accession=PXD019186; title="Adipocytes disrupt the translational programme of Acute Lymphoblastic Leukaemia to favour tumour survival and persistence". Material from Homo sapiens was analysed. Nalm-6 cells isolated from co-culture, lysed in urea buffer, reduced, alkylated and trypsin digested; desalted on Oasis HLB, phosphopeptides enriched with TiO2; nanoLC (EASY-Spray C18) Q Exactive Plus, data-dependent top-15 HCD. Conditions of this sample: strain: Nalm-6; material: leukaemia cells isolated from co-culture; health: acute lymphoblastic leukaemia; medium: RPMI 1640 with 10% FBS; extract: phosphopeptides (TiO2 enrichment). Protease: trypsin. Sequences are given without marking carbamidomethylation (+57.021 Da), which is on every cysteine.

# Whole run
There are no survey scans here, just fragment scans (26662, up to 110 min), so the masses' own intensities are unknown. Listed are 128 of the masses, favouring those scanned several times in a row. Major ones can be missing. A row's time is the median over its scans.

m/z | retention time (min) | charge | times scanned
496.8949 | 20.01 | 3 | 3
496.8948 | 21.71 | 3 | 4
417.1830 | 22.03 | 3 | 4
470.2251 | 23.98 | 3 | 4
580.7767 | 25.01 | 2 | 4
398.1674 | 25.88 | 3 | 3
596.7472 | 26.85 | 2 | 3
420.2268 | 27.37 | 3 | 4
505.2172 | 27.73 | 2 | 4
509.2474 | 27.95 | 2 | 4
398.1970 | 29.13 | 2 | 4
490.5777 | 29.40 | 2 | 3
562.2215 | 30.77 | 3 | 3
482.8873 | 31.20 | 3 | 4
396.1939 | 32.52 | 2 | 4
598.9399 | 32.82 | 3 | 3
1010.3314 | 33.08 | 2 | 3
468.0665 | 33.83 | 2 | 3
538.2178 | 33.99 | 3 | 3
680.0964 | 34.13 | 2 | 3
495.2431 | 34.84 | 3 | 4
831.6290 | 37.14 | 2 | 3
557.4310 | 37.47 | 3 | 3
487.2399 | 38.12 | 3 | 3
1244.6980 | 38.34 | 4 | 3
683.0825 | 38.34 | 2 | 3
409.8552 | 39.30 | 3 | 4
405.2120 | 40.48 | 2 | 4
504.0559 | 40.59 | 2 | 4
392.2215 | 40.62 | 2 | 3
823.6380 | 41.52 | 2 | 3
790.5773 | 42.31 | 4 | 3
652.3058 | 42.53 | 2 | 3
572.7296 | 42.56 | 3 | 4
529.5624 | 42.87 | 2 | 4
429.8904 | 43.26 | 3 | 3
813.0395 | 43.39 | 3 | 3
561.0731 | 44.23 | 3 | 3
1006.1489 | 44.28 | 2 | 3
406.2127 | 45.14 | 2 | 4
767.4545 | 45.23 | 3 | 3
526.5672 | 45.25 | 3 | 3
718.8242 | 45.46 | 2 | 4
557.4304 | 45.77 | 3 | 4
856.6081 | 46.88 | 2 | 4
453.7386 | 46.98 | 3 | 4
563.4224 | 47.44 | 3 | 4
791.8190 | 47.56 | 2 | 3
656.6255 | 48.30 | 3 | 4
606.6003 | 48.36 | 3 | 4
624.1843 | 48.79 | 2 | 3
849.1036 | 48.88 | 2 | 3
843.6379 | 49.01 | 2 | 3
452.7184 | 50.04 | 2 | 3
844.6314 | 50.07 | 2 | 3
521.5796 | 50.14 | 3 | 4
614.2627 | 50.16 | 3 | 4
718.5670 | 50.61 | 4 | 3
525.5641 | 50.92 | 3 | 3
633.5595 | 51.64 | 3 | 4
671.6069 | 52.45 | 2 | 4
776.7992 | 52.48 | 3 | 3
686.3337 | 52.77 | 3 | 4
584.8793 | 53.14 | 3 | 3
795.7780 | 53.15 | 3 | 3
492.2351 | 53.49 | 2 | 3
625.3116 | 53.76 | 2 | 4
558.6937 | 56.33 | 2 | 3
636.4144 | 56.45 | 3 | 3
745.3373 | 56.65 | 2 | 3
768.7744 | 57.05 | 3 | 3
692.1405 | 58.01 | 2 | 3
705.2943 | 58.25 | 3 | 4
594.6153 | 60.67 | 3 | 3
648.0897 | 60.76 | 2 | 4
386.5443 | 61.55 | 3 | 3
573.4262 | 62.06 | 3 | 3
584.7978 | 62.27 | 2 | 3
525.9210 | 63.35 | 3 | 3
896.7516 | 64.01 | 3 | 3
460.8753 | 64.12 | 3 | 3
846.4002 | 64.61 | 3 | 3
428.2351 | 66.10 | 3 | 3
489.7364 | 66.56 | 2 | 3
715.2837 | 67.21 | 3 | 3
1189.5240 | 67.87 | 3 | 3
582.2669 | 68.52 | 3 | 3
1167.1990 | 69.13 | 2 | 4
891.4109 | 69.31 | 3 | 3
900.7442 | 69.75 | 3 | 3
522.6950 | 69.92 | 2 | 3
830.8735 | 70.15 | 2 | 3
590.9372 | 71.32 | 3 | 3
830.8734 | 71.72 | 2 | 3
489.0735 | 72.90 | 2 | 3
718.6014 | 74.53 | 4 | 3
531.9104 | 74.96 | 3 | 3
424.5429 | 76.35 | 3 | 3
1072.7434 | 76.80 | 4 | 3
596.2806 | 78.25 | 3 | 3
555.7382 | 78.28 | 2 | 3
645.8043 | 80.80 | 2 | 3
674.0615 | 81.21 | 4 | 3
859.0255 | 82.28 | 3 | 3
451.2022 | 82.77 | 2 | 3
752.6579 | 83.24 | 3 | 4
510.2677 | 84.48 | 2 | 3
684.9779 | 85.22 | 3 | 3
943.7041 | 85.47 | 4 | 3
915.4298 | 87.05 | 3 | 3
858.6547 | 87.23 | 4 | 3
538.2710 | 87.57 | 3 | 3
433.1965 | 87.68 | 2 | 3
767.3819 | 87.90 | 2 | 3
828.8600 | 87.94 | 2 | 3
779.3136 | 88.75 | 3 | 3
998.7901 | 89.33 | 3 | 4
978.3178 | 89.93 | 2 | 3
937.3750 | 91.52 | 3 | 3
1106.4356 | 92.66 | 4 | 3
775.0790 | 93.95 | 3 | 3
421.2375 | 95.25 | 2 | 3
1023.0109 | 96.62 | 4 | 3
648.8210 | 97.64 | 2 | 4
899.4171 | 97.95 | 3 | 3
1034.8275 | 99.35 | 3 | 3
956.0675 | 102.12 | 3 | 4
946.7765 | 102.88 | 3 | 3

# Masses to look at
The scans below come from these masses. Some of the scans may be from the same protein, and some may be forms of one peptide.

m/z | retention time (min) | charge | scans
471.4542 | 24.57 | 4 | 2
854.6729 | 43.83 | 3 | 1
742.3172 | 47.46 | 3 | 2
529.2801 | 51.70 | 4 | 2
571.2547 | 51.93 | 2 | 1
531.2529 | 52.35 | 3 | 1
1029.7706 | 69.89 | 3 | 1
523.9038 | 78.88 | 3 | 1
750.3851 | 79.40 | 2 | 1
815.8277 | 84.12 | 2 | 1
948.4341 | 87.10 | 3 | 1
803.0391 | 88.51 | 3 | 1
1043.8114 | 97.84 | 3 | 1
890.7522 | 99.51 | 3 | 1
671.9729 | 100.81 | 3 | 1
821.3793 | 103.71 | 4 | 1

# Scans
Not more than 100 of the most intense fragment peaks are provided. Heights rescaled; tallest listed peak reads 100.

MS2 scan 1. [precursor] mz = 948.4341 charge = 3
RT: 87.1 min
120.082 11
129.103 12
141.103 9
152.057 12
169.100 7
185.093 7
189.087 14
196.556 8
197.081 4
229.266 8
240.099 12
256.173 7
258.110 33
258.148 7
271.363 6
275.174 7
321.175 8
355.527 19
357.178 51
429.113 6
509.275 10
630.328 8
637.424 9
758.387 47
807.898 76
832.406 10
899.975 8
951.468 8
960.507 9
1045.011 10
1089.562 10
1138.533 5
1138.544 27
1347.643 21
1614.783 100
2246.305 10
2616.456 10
Fragment annotation: 129.103 = y1-H2O; 189.087 = b2; 258.110 = b3-H3PO4; 258.148 = y2-NH3; 275.174 = y2; 357.178 = b4-H3PO4; 807.898 = y14^2+; 832.406 = y7; 951.468 = y17^2+; 960.507 = y8; 1089.562 = y9; 1138.533 = y21^2+; 1347.643 = y11; 1614.783 = y14
Hits: {"TSS[Phospho]VLGMSVESAPAVEEEKGEELEQK": "probable, 85%"}
From: TP53-binding protein 1 (TP53BP1, Q12888)

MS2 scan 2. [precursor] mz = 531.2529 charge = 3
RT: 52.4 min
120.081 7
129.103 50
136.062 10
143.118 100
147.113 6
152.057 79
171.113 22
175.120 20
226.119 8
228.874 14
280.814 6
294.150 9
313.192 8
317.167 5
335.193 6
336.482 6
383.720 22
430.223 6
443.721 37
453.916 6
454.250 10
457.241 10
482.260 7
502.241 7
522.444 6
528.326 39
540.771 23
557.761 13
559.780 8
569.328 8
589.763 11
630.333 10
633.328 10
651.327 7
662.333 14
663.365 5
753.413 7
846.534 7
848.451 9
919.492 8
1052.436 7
Fragment annotation: 129.103 = y1-H2O; 143.118 = a2; 147.113 = y1; 171.113 = b2; 294.150 = y2; 317.167 = y5^2+; 443.721 = y8-H3PO4^2+; 540.771 = y10-H3PO4^2+; 557.761 = y10-CH4SO^2+; 569.328 = y5-CH4SO; 589.763 = y10^2+; 633.328 = y5; 662.333 = y12-H3PO4^2+; 753.413 = y7-CH4SO
Hits: {"AVDKPPS[Phospho]PSPIEM[Oxidation]K": "possible, 55%", "AVDKPPSPS[Phospho]PIEM[Oxidation]K": "unlikely, 35%"}
The doubt is over which residue is modified.
From: BCL11 transcription factor A (BCL11A, Q9H165)

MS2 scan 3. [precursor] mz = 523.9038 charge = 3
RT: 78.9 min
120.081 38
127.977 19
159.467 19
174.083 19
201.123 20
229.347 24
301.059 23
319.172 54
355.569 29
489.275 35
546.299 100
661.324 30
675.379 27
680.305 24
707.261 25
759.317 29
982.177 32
Fragment annotation: 120.081 = Imm-F; 201.123 = int. IS; 319.172 = y3; 489.275 = y5; 546.299 = y6; 661.324 = y7
Hits: {"FST[Phospho]PPGELDGGISGR": "possible, 60%", "FS[Phospho]TPPGELDGGISGR": "unlikely, 30%"}
The doubt is over which residue is modified.
From: BCL11 transcription factor A (BCL11A, Q9H165)

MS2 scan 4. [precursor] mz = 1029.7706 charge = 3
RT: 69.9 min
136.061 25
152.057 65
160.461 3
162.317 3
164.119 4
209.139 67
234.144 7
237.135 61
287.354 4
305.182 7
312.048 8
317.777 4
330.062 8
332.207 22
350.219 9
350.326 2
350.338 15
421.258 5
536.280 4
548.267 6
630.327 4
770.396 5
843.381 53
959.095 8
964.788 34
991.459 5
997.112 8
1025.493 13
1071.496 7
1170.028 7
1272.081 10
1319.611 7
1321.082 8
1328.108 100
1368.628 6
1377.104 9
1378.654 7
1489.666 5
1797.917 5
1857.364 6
Fragment annotation: 209.139 = a2; 234.144 = y2; 237.135 = b2; 305.182 = y3; 332.207 = b3-H2O; 350.219 = b3; 421.258 = b4; 536.280 = b5; 548.267 = y5; 843.381 = y8-H3PO4; 997.112 = parent-H3PO4^3+; 1071.496 = y10-H3PO4; 1377.104 = y24-H3PO4^2+
Hits: {"HVIADQEVMETNRVES[Phospho]VEPS[Phospho]ENEASK": "likely, 75%", "HVIADQEVMET[Phospho]NRVESVEPS[Phospho]ENEASK": "unlikely, 15%"}
The doubt is over which residue is modified.
From: Pinin (PNN, Q9H307)

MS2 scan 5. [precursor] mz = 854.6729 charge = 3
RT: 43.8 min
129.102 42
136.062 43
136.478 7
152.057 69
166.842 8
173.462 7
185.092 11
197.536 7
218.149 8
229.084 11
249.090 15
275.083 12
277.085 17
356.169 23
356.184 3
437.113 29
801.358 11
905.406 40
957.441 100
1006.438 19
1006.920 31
Fragment annotation: 129.102 = y1-H2O; 185.092 = int. PS; 218.149 = y2; 249.090 = a2; 275.083 = int. CN; 277.085 = b2; 437.113 = b3; 801.358 = y15-H3PO4^2+; 905.406 = y8; 957.441 = y18-H3PO4^2+; 1006.438 = y18^2+
Hits: {"M[Oxidation]ECNPSQVNGSRNS[Phospho]PDECSVAK": "likely, 65%", "M[Oxidation]ECNPSQVNGS[Phospho]RNSPDECSVAK": "unlikely, 15%", "M[Oxidation]ECNPS[Phospho]QVNGSRNSPDECSVAK": "unlikely, 5%"}
The doubt is over which residue is modified.
From: Transcriptional regulator ERG (ERG, P11308)

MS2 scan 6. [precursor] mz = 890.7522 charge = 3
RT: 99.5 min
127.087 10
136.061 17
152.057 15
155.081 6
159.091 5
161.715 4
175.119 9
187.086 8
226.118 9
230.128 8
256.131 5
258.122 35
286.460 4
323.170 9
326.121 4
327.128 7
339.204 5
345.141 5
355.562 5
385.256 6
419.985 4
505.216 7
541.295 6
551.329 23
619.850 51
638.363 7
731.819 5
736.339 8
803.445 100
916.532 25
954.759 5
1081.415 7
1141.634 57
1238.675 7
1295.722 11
Fragment annotation: 127.087 = int. GP-CO; 155.081 = int. GP; 175.119 = y1; 226.118 = int. PQ; 323.170 = int. PPQ; 327.128 = b3-H2O; 339.204 = int. PQL; 345.141 = b3; 619.850 = y11^2+; 803.445 = y7; 916.532 = y8; 1141.634 = y10; 1295.722 = y12
Hits: {"ESQMTPSHGGS[Phospho]PVGPPQLPIMSSLR": "possible, 45%", "ESQMT[Phospho]PSHGGSPVGPPQLPIMSSLR": "unlikely, 35%", "ESQMTPS[Phospho]HGGSPVGPPQLPIMSSLR": "unlikely, 10%"}
The doubt is over which residue is modified.
From: Peregrin (BRPF1, P55201)

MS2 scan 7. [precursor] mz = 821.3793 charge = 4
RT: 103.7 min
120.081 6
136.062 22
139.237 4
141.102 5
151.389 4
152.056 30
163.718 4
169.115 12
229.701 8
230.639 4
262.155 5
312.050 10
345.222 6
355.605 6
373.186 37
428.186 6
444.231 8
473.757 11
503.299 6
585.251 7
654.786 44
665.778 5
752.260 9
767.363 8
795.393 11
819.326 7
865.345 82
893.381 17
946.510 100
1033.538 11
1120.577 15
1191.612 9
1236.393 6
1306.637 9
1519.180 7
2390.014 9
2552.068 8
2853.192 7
Fragment annotation: 120.081 = Imm-F; 345.222 = y3; 373.186 = int. PFQ; 428.186 = b4-H3PO4; 473.757 = y9^2+; 585.251 = int. PSDGLD; 654.786 = b11^2+; 752.260 = b6; 767.363 = b7-H3PO4; 865.345 = b7; 946.510 = y9; 1033.538 = y10; 1120.577 = y11; 1191.612 = y12; 1306.637 = y13
Hits: {"RSDS[Phospho]PEIPFQAAAGPSDGLDASSPGNSFVGLR": "likely, 75%", "RS[Phospho]DSPEIPFQAAAGPSDGLDASSPGNSFVGLR": "unlikely, 15%"}
The doubt is over which residue is modified.
From: TP53-binding protein 1 (TP53BP1, Q12888)

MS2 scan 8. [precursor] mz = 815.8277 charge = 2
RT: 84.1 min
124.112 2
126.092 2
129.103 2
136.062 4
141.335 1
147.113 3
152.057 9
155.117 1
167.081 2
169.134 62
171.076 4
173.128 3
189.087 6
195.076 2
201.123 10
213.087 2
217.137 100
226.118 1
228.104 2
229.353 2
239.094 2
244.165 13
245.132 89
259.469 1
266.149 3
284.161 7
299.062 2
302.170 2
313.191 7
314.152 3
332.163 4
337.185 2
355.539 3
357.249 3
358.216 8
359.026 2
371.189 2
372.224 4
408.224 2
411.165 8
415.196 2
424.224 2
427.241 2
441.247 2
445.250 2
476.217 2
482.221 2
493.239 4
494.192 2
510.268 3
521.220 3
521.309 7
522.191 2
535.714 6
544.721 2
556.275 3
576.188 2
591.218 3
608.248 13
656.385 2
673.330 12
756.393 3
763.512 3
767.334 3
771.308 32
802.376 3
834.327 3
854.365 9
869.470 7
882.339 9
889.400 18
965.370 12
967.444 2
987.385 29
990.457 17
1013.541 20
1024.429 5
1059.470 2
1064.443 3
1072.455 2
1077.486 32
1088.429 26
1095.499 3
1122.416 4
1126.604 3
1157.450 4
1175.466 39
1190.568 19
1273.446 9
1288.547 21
Fragment annotation: 129.103 = y1-H2O; 147.113 = y1; 171.076 = int. ST-H2O; 173.128 = int. LS-CO; 189.087 = int. ST; 201.123 = int. LS; 217.137 = a2; 244.165 = y2; 245.132 = b2; 284.161 = int. LST-H2O; 302.170 = int. LST; 313.191 = y3-H3PO4; 314.152 = int. MLS-H2O; 332.163 = int. MLS; 358.216 = b3; 411.165 = y3; 427.241 = b4-H2O; 441.247 = y4-H3PO4; 445.250 = b4; 494.192 = y8-H3PO4^2+; 522.191 = y4-NH3; 544.721 = y9-H3PO4^2+; 608.248 = y5-H3PO4; 771.308 = y6-H3PO4; 987.385 = y8-H3PO4; 1088.429 = y9-H3PO4; 1175.466 = y10-H3PO4; 1273.446 = y10; 1288.547 = y11-H3PO4
Hits: {"LMLSTSEYS[Phospho]QS[Phospho]PK": "probable, 95%"}
From: TP53-binding protein 1 (TP53BP1, Q12888)

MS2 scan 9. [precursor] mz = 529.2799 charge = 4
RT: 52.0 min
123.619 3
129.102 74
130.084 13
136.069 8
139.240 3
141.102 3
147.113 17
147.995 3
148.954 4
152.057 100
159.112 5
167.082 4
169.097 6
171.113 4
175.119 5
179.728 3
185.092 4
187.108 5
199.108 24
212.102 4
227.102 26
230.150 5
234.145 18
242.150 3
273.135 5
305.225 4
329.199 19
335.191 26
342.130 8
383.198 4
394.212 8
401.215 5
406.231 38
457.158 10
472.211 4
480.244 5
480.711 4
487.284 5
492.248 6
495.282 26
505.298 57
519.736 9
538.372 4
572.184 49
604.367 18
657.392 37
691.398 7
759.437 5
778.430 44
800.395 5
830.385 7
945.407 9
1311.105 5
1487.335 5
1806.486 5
Fragment annotation: 129.102 = y1-H2O; 130.084 = y1-NH3; 141.102 = int. PA-CO; 147.113 = y1; 159.112 = int. SV-CO; 169.097 = int. PA; 171.113 = int. VA; 187.108 = int. SV; 199.108 = a2; 227.102 = b2; 234.145 = y2; 242.150 = int. LQ; 335.191 = y3; 342.130 = b3; 406.231 = y4; 457.158 = b4; 487.284 = y5-H2O; 505.298 = y5; 572.184 = b5; 604.367 = y6; 691.398 = y7; 778.430 = y8
Hits: {"PEDDDVKKPALQSSVVATSK": "confident, 99%"}
From: Pinin (PNN, Q9H307)

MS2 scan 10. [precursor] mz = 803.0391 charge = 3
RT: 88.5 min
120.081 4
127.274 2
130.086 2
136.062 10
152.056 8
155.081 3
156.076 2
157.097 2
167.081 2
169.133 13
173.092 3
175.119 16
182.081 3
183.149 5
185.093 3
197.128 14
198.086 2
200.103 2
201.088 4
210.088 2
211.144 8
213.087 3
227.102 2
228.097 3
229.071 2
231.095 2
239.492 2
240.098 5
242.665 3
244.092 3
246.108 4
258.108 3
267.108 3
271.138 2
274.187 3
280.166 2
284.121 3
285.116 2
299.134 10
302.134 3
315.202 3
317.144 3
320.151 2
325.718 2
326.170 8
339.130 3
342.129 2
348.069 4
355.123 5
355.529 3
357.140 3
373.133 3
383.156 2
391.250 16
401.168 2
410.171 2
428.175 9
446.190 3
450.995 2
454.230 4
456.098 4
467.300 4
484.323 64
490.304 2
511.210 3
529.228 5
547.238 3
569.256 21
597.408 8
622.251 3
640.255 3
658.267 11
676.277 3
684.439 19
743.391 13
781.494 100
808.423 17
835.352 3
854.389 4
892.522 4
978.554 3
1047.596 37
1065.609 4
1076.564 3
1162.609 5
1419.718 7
Fragment annotation: 155.081 = int. TA-H2O; 157.097 = int. PS-CO; 167.081 = int. PS-H2O; 169.133 = int. PV-CO; 173.092 = int. TA; 175.119 = y1; 183.149 = int. LP-CO; 185.093 = int. PS; 197.128 = int. PV; 201.088 = int. AE; 211.144 = int. LP; 213.087 = int. ET-H2O; 227.102 = int. EP; 228.097 = b3-H2O; 231.095 = int. ET; 240.098 = int. EQ-H2O; 242.665 = y4^2+; 244.092 = int. QD; 246.108 = b3; 258.108 = int. EQ; 274.187 = y2; 284.121 = int. TAE-H2O; 299.134 = b4-H2O; 302.134 = int. TAE; 317.144 = b4; 326.170 = int. EPV; 355.123 = int. EQD-H2O; 373.133 = int. EQD; 391.250 = y7^2+; 428.175 = b5-H2O; 446.190 = b5; 454.230 = int. PVEQ; 467.300 = y4-NH3; 484.323 = y4; 529.228 = b6-H2O; 547.238 = b6; 569.256 = int. PVEQD; 597.408 = y5; 658.267 = b7-H2O; 676.277 = b7; 684.439 = y6; 781.494 = y7; 854.389 = b9-H2O; 892.522 = y8-NH3; 1065.609 = y10-H3PO4
Hits: {"SGTAETEPVEQDSS[Phospho]QPSLPLVR": "likely, 65%", "SGTAETEPVEQDS[Phospho]SQPSLPLVR": "unlikely, 35%"}
The doubt is over which residue is modified.
From: TP53-binding protein 1 (TP53BP1, Q12888)

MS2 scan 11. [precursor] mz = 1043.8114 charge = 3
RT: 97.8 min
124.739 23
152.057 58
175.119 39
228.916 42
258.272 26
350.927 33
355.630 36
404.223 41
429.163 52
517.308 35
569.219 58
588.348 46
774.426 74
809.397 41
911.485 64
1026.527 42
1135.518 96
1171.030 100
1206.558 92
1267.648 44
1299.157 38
Fragment annotation: 175.119 = y1; 404.223 = y3; 429.163 = b4-H2O; 517.308 = y4; 588.348 = y5; 774.426 = y6; 911.485 = y7; 1026.527 = y8; 1135.518 = y19^2+; 1171.030 = y20^2+; 1206.558 = y21^2+; 1267.648 = y10
Hits: {"ETDTSALAAGSSQEVT[Phospho]YAQLDHWALTQR": "unlikely, 35%", "ETDTSALAAGSS[Phospho]QEVTYAQLDHWALTQR": "unlikely, 25%", "ETDTSALAAGS[Phospho]SQEVTYAQLDHWALTQR": "unlikely, 15%", "ETDTSALAAGSSQEVTY[Phospho]AQLDHWALTQR": "unlikely, 10%"}
The doubt is over which residue is modified.
From: Leukocyte-associated immunoglobulin-like receptor 1 (LAIR1, Q6GTX8)

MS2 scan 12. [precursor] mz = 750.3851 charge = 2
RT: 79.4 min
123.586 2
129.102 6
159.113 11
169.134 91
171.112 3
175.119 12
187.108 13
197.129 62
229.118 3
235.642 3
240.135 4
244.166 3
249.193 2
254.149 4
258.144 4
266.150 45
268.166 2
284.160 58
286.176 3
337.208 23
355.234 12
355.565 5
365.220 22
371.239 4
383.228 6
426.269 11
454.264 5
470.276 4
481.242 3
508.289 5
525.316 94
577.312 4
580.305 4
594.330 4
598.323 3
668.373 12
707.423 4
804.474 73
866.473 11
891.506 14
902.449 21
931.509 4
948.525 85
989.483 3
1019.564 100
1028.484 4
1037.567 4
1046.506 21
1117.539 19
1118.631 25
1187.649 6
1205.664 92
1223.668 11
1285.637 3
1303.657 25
Fragment annotation: 159.113 = int. VS-CO; 169.134 = a2; 171.112 = int. VA; 175.119 = y1; 187.108 = int. VS; 197.129 = b2; 240.135 = int. SVA-H2O; 254.149 = int. GPV; 258.144 = int. SVA; 266.150 = b3-H2O; 268.166 = int. VSV-H2O; 284.160 = b3; 286.176 = int. VSV; 355.234 = a4; 365.220 = b4-H2O; 371.239 = y3; 383.228 = b4; 426.269 = a5; 454.264 = b5; 508.289 = y5-NH3; 525.316 = y5; 580.305 = b7-H2O; 594.330 = y6-H3PO4; 598.323 = b7; 707.423 = y7-H3PO4; 804.474 = y8-H3PO4; 891.506 = y9-H3PO4; 902.449 = y8; 948.525 = y10-H3PO4; 989.483 = y9; 1019.564 = y11-H3PO4; 1028.484 = y10-H2O; 1046.506 = y10; 1117.539 = y11; 1118.631 = y12-H3PO4; 1205.664 = y13-H3PO4; 1285.637 = y13-H2O
Hits: {"PVSVAGSPLS[Phospho]PGPVR": "confident, 99%"}
From: Insulin receptor substrate 2 (IRS2, Q9Y4H2)

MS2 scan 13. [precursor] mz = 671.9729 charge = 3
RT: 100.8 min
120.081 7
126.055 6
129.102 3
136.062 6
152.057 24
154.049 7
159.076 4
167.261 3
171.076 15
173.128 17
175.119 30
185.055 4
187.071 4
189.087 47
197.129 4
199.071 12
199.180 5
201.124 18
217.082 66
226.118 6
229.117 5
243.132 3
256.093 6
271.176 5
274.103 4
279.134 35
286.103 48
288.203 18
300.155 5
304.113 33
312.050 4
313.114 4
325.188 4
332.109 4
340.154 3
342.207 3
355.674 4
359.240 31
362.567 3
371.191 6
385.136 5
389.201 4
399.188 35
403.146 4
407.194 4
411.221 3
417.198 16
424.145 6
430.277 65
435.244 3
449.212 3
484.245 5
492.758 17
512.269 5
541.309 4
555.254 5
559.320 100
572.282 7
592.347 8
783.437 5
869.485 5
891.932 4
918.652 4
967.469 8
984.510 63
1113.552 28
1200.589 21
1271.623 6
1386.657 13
Fragment annotation: 159.076 = int. AS; 173.128 = int. SL-CO; 175.119 = y1; 187.071 = int. DA; 189.087 = a2; 199.071 = b2-H2O; 201.124 = int. SL; 217.082 = b2; 229.117 = int. ID; 243.132 = int. LE; 256.093 = int. DAS-H2O; 271.176 = y2-NH3; 274.103 = int. DAS; 286.103 = b3-H2O; 288.203 = y2; 300.155 = int. IDA; 304.113 = b3; 332.109 = int. SED; 359.240 = y3; 371.191 = int. QLE; 389.201 = a4; 399.188 = b4-H2O; 403.146 = int. DASE; 417.198 = b4; 430.277 = y4; 435.244 = y8-H3PO4^2+; 492.758 = y9-H3PO4^2+; 512.269 = b5-H2O; 541.309 = y5-H2O; 559.320 = y5; 783.437 = y7-NH3; 869.485 = y8-H3PO4; 967.469 = y8; 984.510 = y9-H3PO4; 1113.552 = y10-H3PO4; 1200.589 = y11-H3PO4; 1271.623 = y12-H3PO4; 1386.657 = y13-H3PO4
Hits: {"SESLIDASEDS[Phospho]QLEAAIR": "confident, 99%"}
From: UBX domain-containing protein 7 (UBXN7, O94888)

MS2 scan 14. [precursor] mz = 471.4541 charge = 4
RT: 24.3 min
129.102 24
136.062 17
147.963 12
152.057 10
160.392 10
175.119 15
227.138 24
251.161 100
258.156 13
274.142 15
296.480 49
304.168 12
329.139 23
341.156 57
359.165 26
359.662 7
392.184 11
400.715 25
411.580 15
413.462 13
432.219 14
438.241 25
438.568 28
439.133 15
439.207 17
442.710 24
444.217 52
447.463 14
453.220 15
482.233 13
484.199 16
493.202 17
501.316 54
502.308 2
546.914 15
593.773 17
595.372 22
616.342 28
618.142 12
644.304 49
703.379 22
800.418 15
Fragment annotation: 129.102 = y1-H2O; 227.138 = y2-NH3; 251.161 = y4^2+; 341.156 = b3-H3PO4; 400.715 = y7^2+; 439.133 = b3; 482.233 = y12^3+; 493.202 = b8-H3PO4^2+; 501.316 = y4; 616.342 = y5; 703.379 = y6; 800.418 = y7
Hits: {"DRS[Phospho]PHRSS[Phospho]PSDTRPK": "likely, 65%", "DRS[Phospho]PHRS[Phospho]SPSDTRPK": "unlikely, 20%"}
The doubt is over which residue is modified.
From: PHD finger protein 6 (PHF6, Q8IWS0)

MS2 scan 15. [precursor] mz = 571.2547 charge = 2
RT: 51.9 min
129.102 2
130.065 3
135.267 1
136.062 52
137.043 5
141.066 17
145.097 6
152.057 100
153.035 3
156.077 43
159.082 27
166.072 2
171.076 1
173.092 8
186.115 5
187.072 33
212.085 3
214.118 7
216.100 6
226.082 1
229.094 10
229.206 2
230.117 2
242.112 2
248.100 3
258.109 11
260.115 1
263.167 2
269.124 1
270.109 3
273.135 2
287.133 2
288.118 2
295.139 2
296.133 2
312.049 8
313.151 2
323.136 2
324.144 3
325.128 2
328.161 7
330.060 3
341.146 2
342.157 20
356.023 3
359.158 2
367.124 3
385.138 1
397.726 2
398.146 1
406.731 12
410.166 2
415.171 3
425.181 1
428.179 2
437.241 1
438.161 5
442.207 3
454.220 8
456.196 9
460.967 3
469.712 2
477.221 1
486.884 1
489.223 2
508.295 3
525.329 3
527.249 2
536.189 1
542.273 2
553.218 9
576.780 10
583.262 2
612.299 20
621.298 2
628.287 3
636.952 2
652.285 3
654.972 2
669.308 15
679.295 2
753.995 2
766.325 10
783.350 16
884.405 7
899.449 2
Fragment annotation: 156.077 = y1; 187.072 = b2; 230.117 = a3; 258.109 = b3; 269.124 = int. ATN-H2O; 270.109 = int. DAT-H2O; 287.133 = int. ATN; 288.118 = int. DAT; 324.144 = y2-H2O; 328.161 = int. NVN; 341.146 = b4-H2O; 342.157 = y2; 359.158 = b4; 415.171 = int. NNW; 442.207 = int. NVNN; 456.196 = y3; 469.712 = y8-NH3^2+; 553.218 = y4-NH3; 652.285 = y5-NH3; 669.308 = y5; 766.325 = y6-NH3; 783.350 = y6; 884.405 = y7
Hits: {"ADATNVNNWH": "confident, 99%"}
From: Activator of 90 kDa heat shock protein ATPase homolog 1 (AHSA1, O95433)

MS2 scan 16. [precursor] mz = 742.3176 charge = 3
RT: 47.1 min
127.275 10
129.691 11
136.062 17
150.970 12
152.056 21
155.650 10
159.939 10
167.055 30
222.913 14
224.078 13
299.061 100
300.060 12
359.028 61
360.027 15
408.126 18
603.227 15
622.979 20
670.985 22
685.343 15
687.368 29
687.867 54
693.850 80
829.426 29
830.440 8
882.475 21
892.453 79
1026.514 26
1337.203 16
Fragment annotation: 687.368 = y14^2+; 829.426 = y18-H3PO4^2+; 882.475 = y9; 1026.514 = y11
Hits: {"S[Phospho]GTGSGGST[Phospho]PHISGPGPGRPSSK": "unlikely, 20%", "SGTGS[Phospho]GGST[Phospho]PHISGPGPGRPSSK": "unlikely, 10%", "S[Phospho]GTGSGGS[Phospho]TPHISGPGPGRPSSK": "unlikely, 10%", "SGT[Phospho]GSGGST[Phospho]PHISGPGPGRPSSK": "unlikely, 5%"}
The doubt is over which residue is modified.
From: BCL11 transcription factor A (BCL11A, Q9H165), if the peptide is right

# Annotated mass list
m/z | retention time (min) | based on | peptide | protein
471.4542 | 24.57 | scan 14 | DRS[Phospho]PHRSS[Phospho]PSDTRPK (site uncertain) | PHF6
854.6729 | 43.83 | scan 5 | M[Oxidation]ECNPSQVNGSRNS[Phospho]PDECSVAK (site uncertain) | ERG
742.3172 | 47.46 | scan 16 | S[Phospho]GTGSGGST[Phospho]PHISGPGPGRPSSK (only a guess) | BCL11A, if the peptide is right
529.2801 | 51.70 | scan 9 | PEDDDVKKPALQSSVVATSK | PNN
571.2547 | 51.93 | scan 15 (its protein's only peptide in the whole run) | ADATNVNNWH | AHSA1 (rests on one peptide)
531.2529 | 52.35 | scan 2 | AVDKPPS[Phospho]PSPIEM[Oxidation]K (site uncertain) | BCL11A
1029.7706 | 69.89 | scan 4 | HVIADQEVMETNRVES[Phospho]VEPS[Phospho]ENEASK (site uncertain) | PNN
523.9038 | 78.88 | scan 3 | FST[Phospho]PPGELDGGISGR (site uncertain) | BCL11A
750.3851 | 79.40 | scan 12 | PVSVAGSPLS[Phospho]PGPVR | IRS2
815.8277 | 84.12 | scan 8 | LMLSTSEYS[Phospho]QS[Phospho]PK | TP53BP1
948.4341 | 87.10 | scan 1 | TSS[Phospho]VLGMSVESAPAVEEEKGEELEQK | TP53BP1
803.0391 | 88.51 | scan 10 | SGTAETEPVEQDSS[Phospho]QPSLPLVR (site uncertain) | TP53BP1
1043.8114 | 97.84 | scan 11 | ETDTSALAAGSSQEVT[Phospho]YAQLDHWALTQR (site uncertain) | LAIR1
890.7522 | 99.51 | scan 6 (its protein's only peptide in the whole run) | ESQMTPSHGGS[Phospho]PVGPPQLPIMSSLR (site uncertain) | BRPF1 (rests on one peptide)
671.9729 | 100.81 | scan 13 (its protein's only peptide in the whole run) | SESLIDASEDS[Phospho]QLEAAIR | UBXN7 (rests on one peptide)
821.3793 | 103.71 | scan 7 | RSDS[Phospho]PEIPFQAAAGPSDGLDASSPGNSFVGLR (site uncertain) | TP53BP1

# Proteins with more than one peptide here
- Scans 1, 7, 8 and 10: 4 peptides of TP53-binding protein 1 (TP53BP1, Q12888). These scans cover residues 117-142, 515-527, 818-839 and 1459-1490 of its 1972 residues.
- Scans 2 and 3: 2 peptides of BCL11 transcription factor A (BCL11A, Q9H165). These scans cover residues 80-93 and 699-713 of its 835 residues. Scan 16 may belong here too.
- Scans 4 and 9: 2 peptides of Pinin (PNN, Q9H307). These scans cover residues 102-121 and 398-423 of its 717 residues.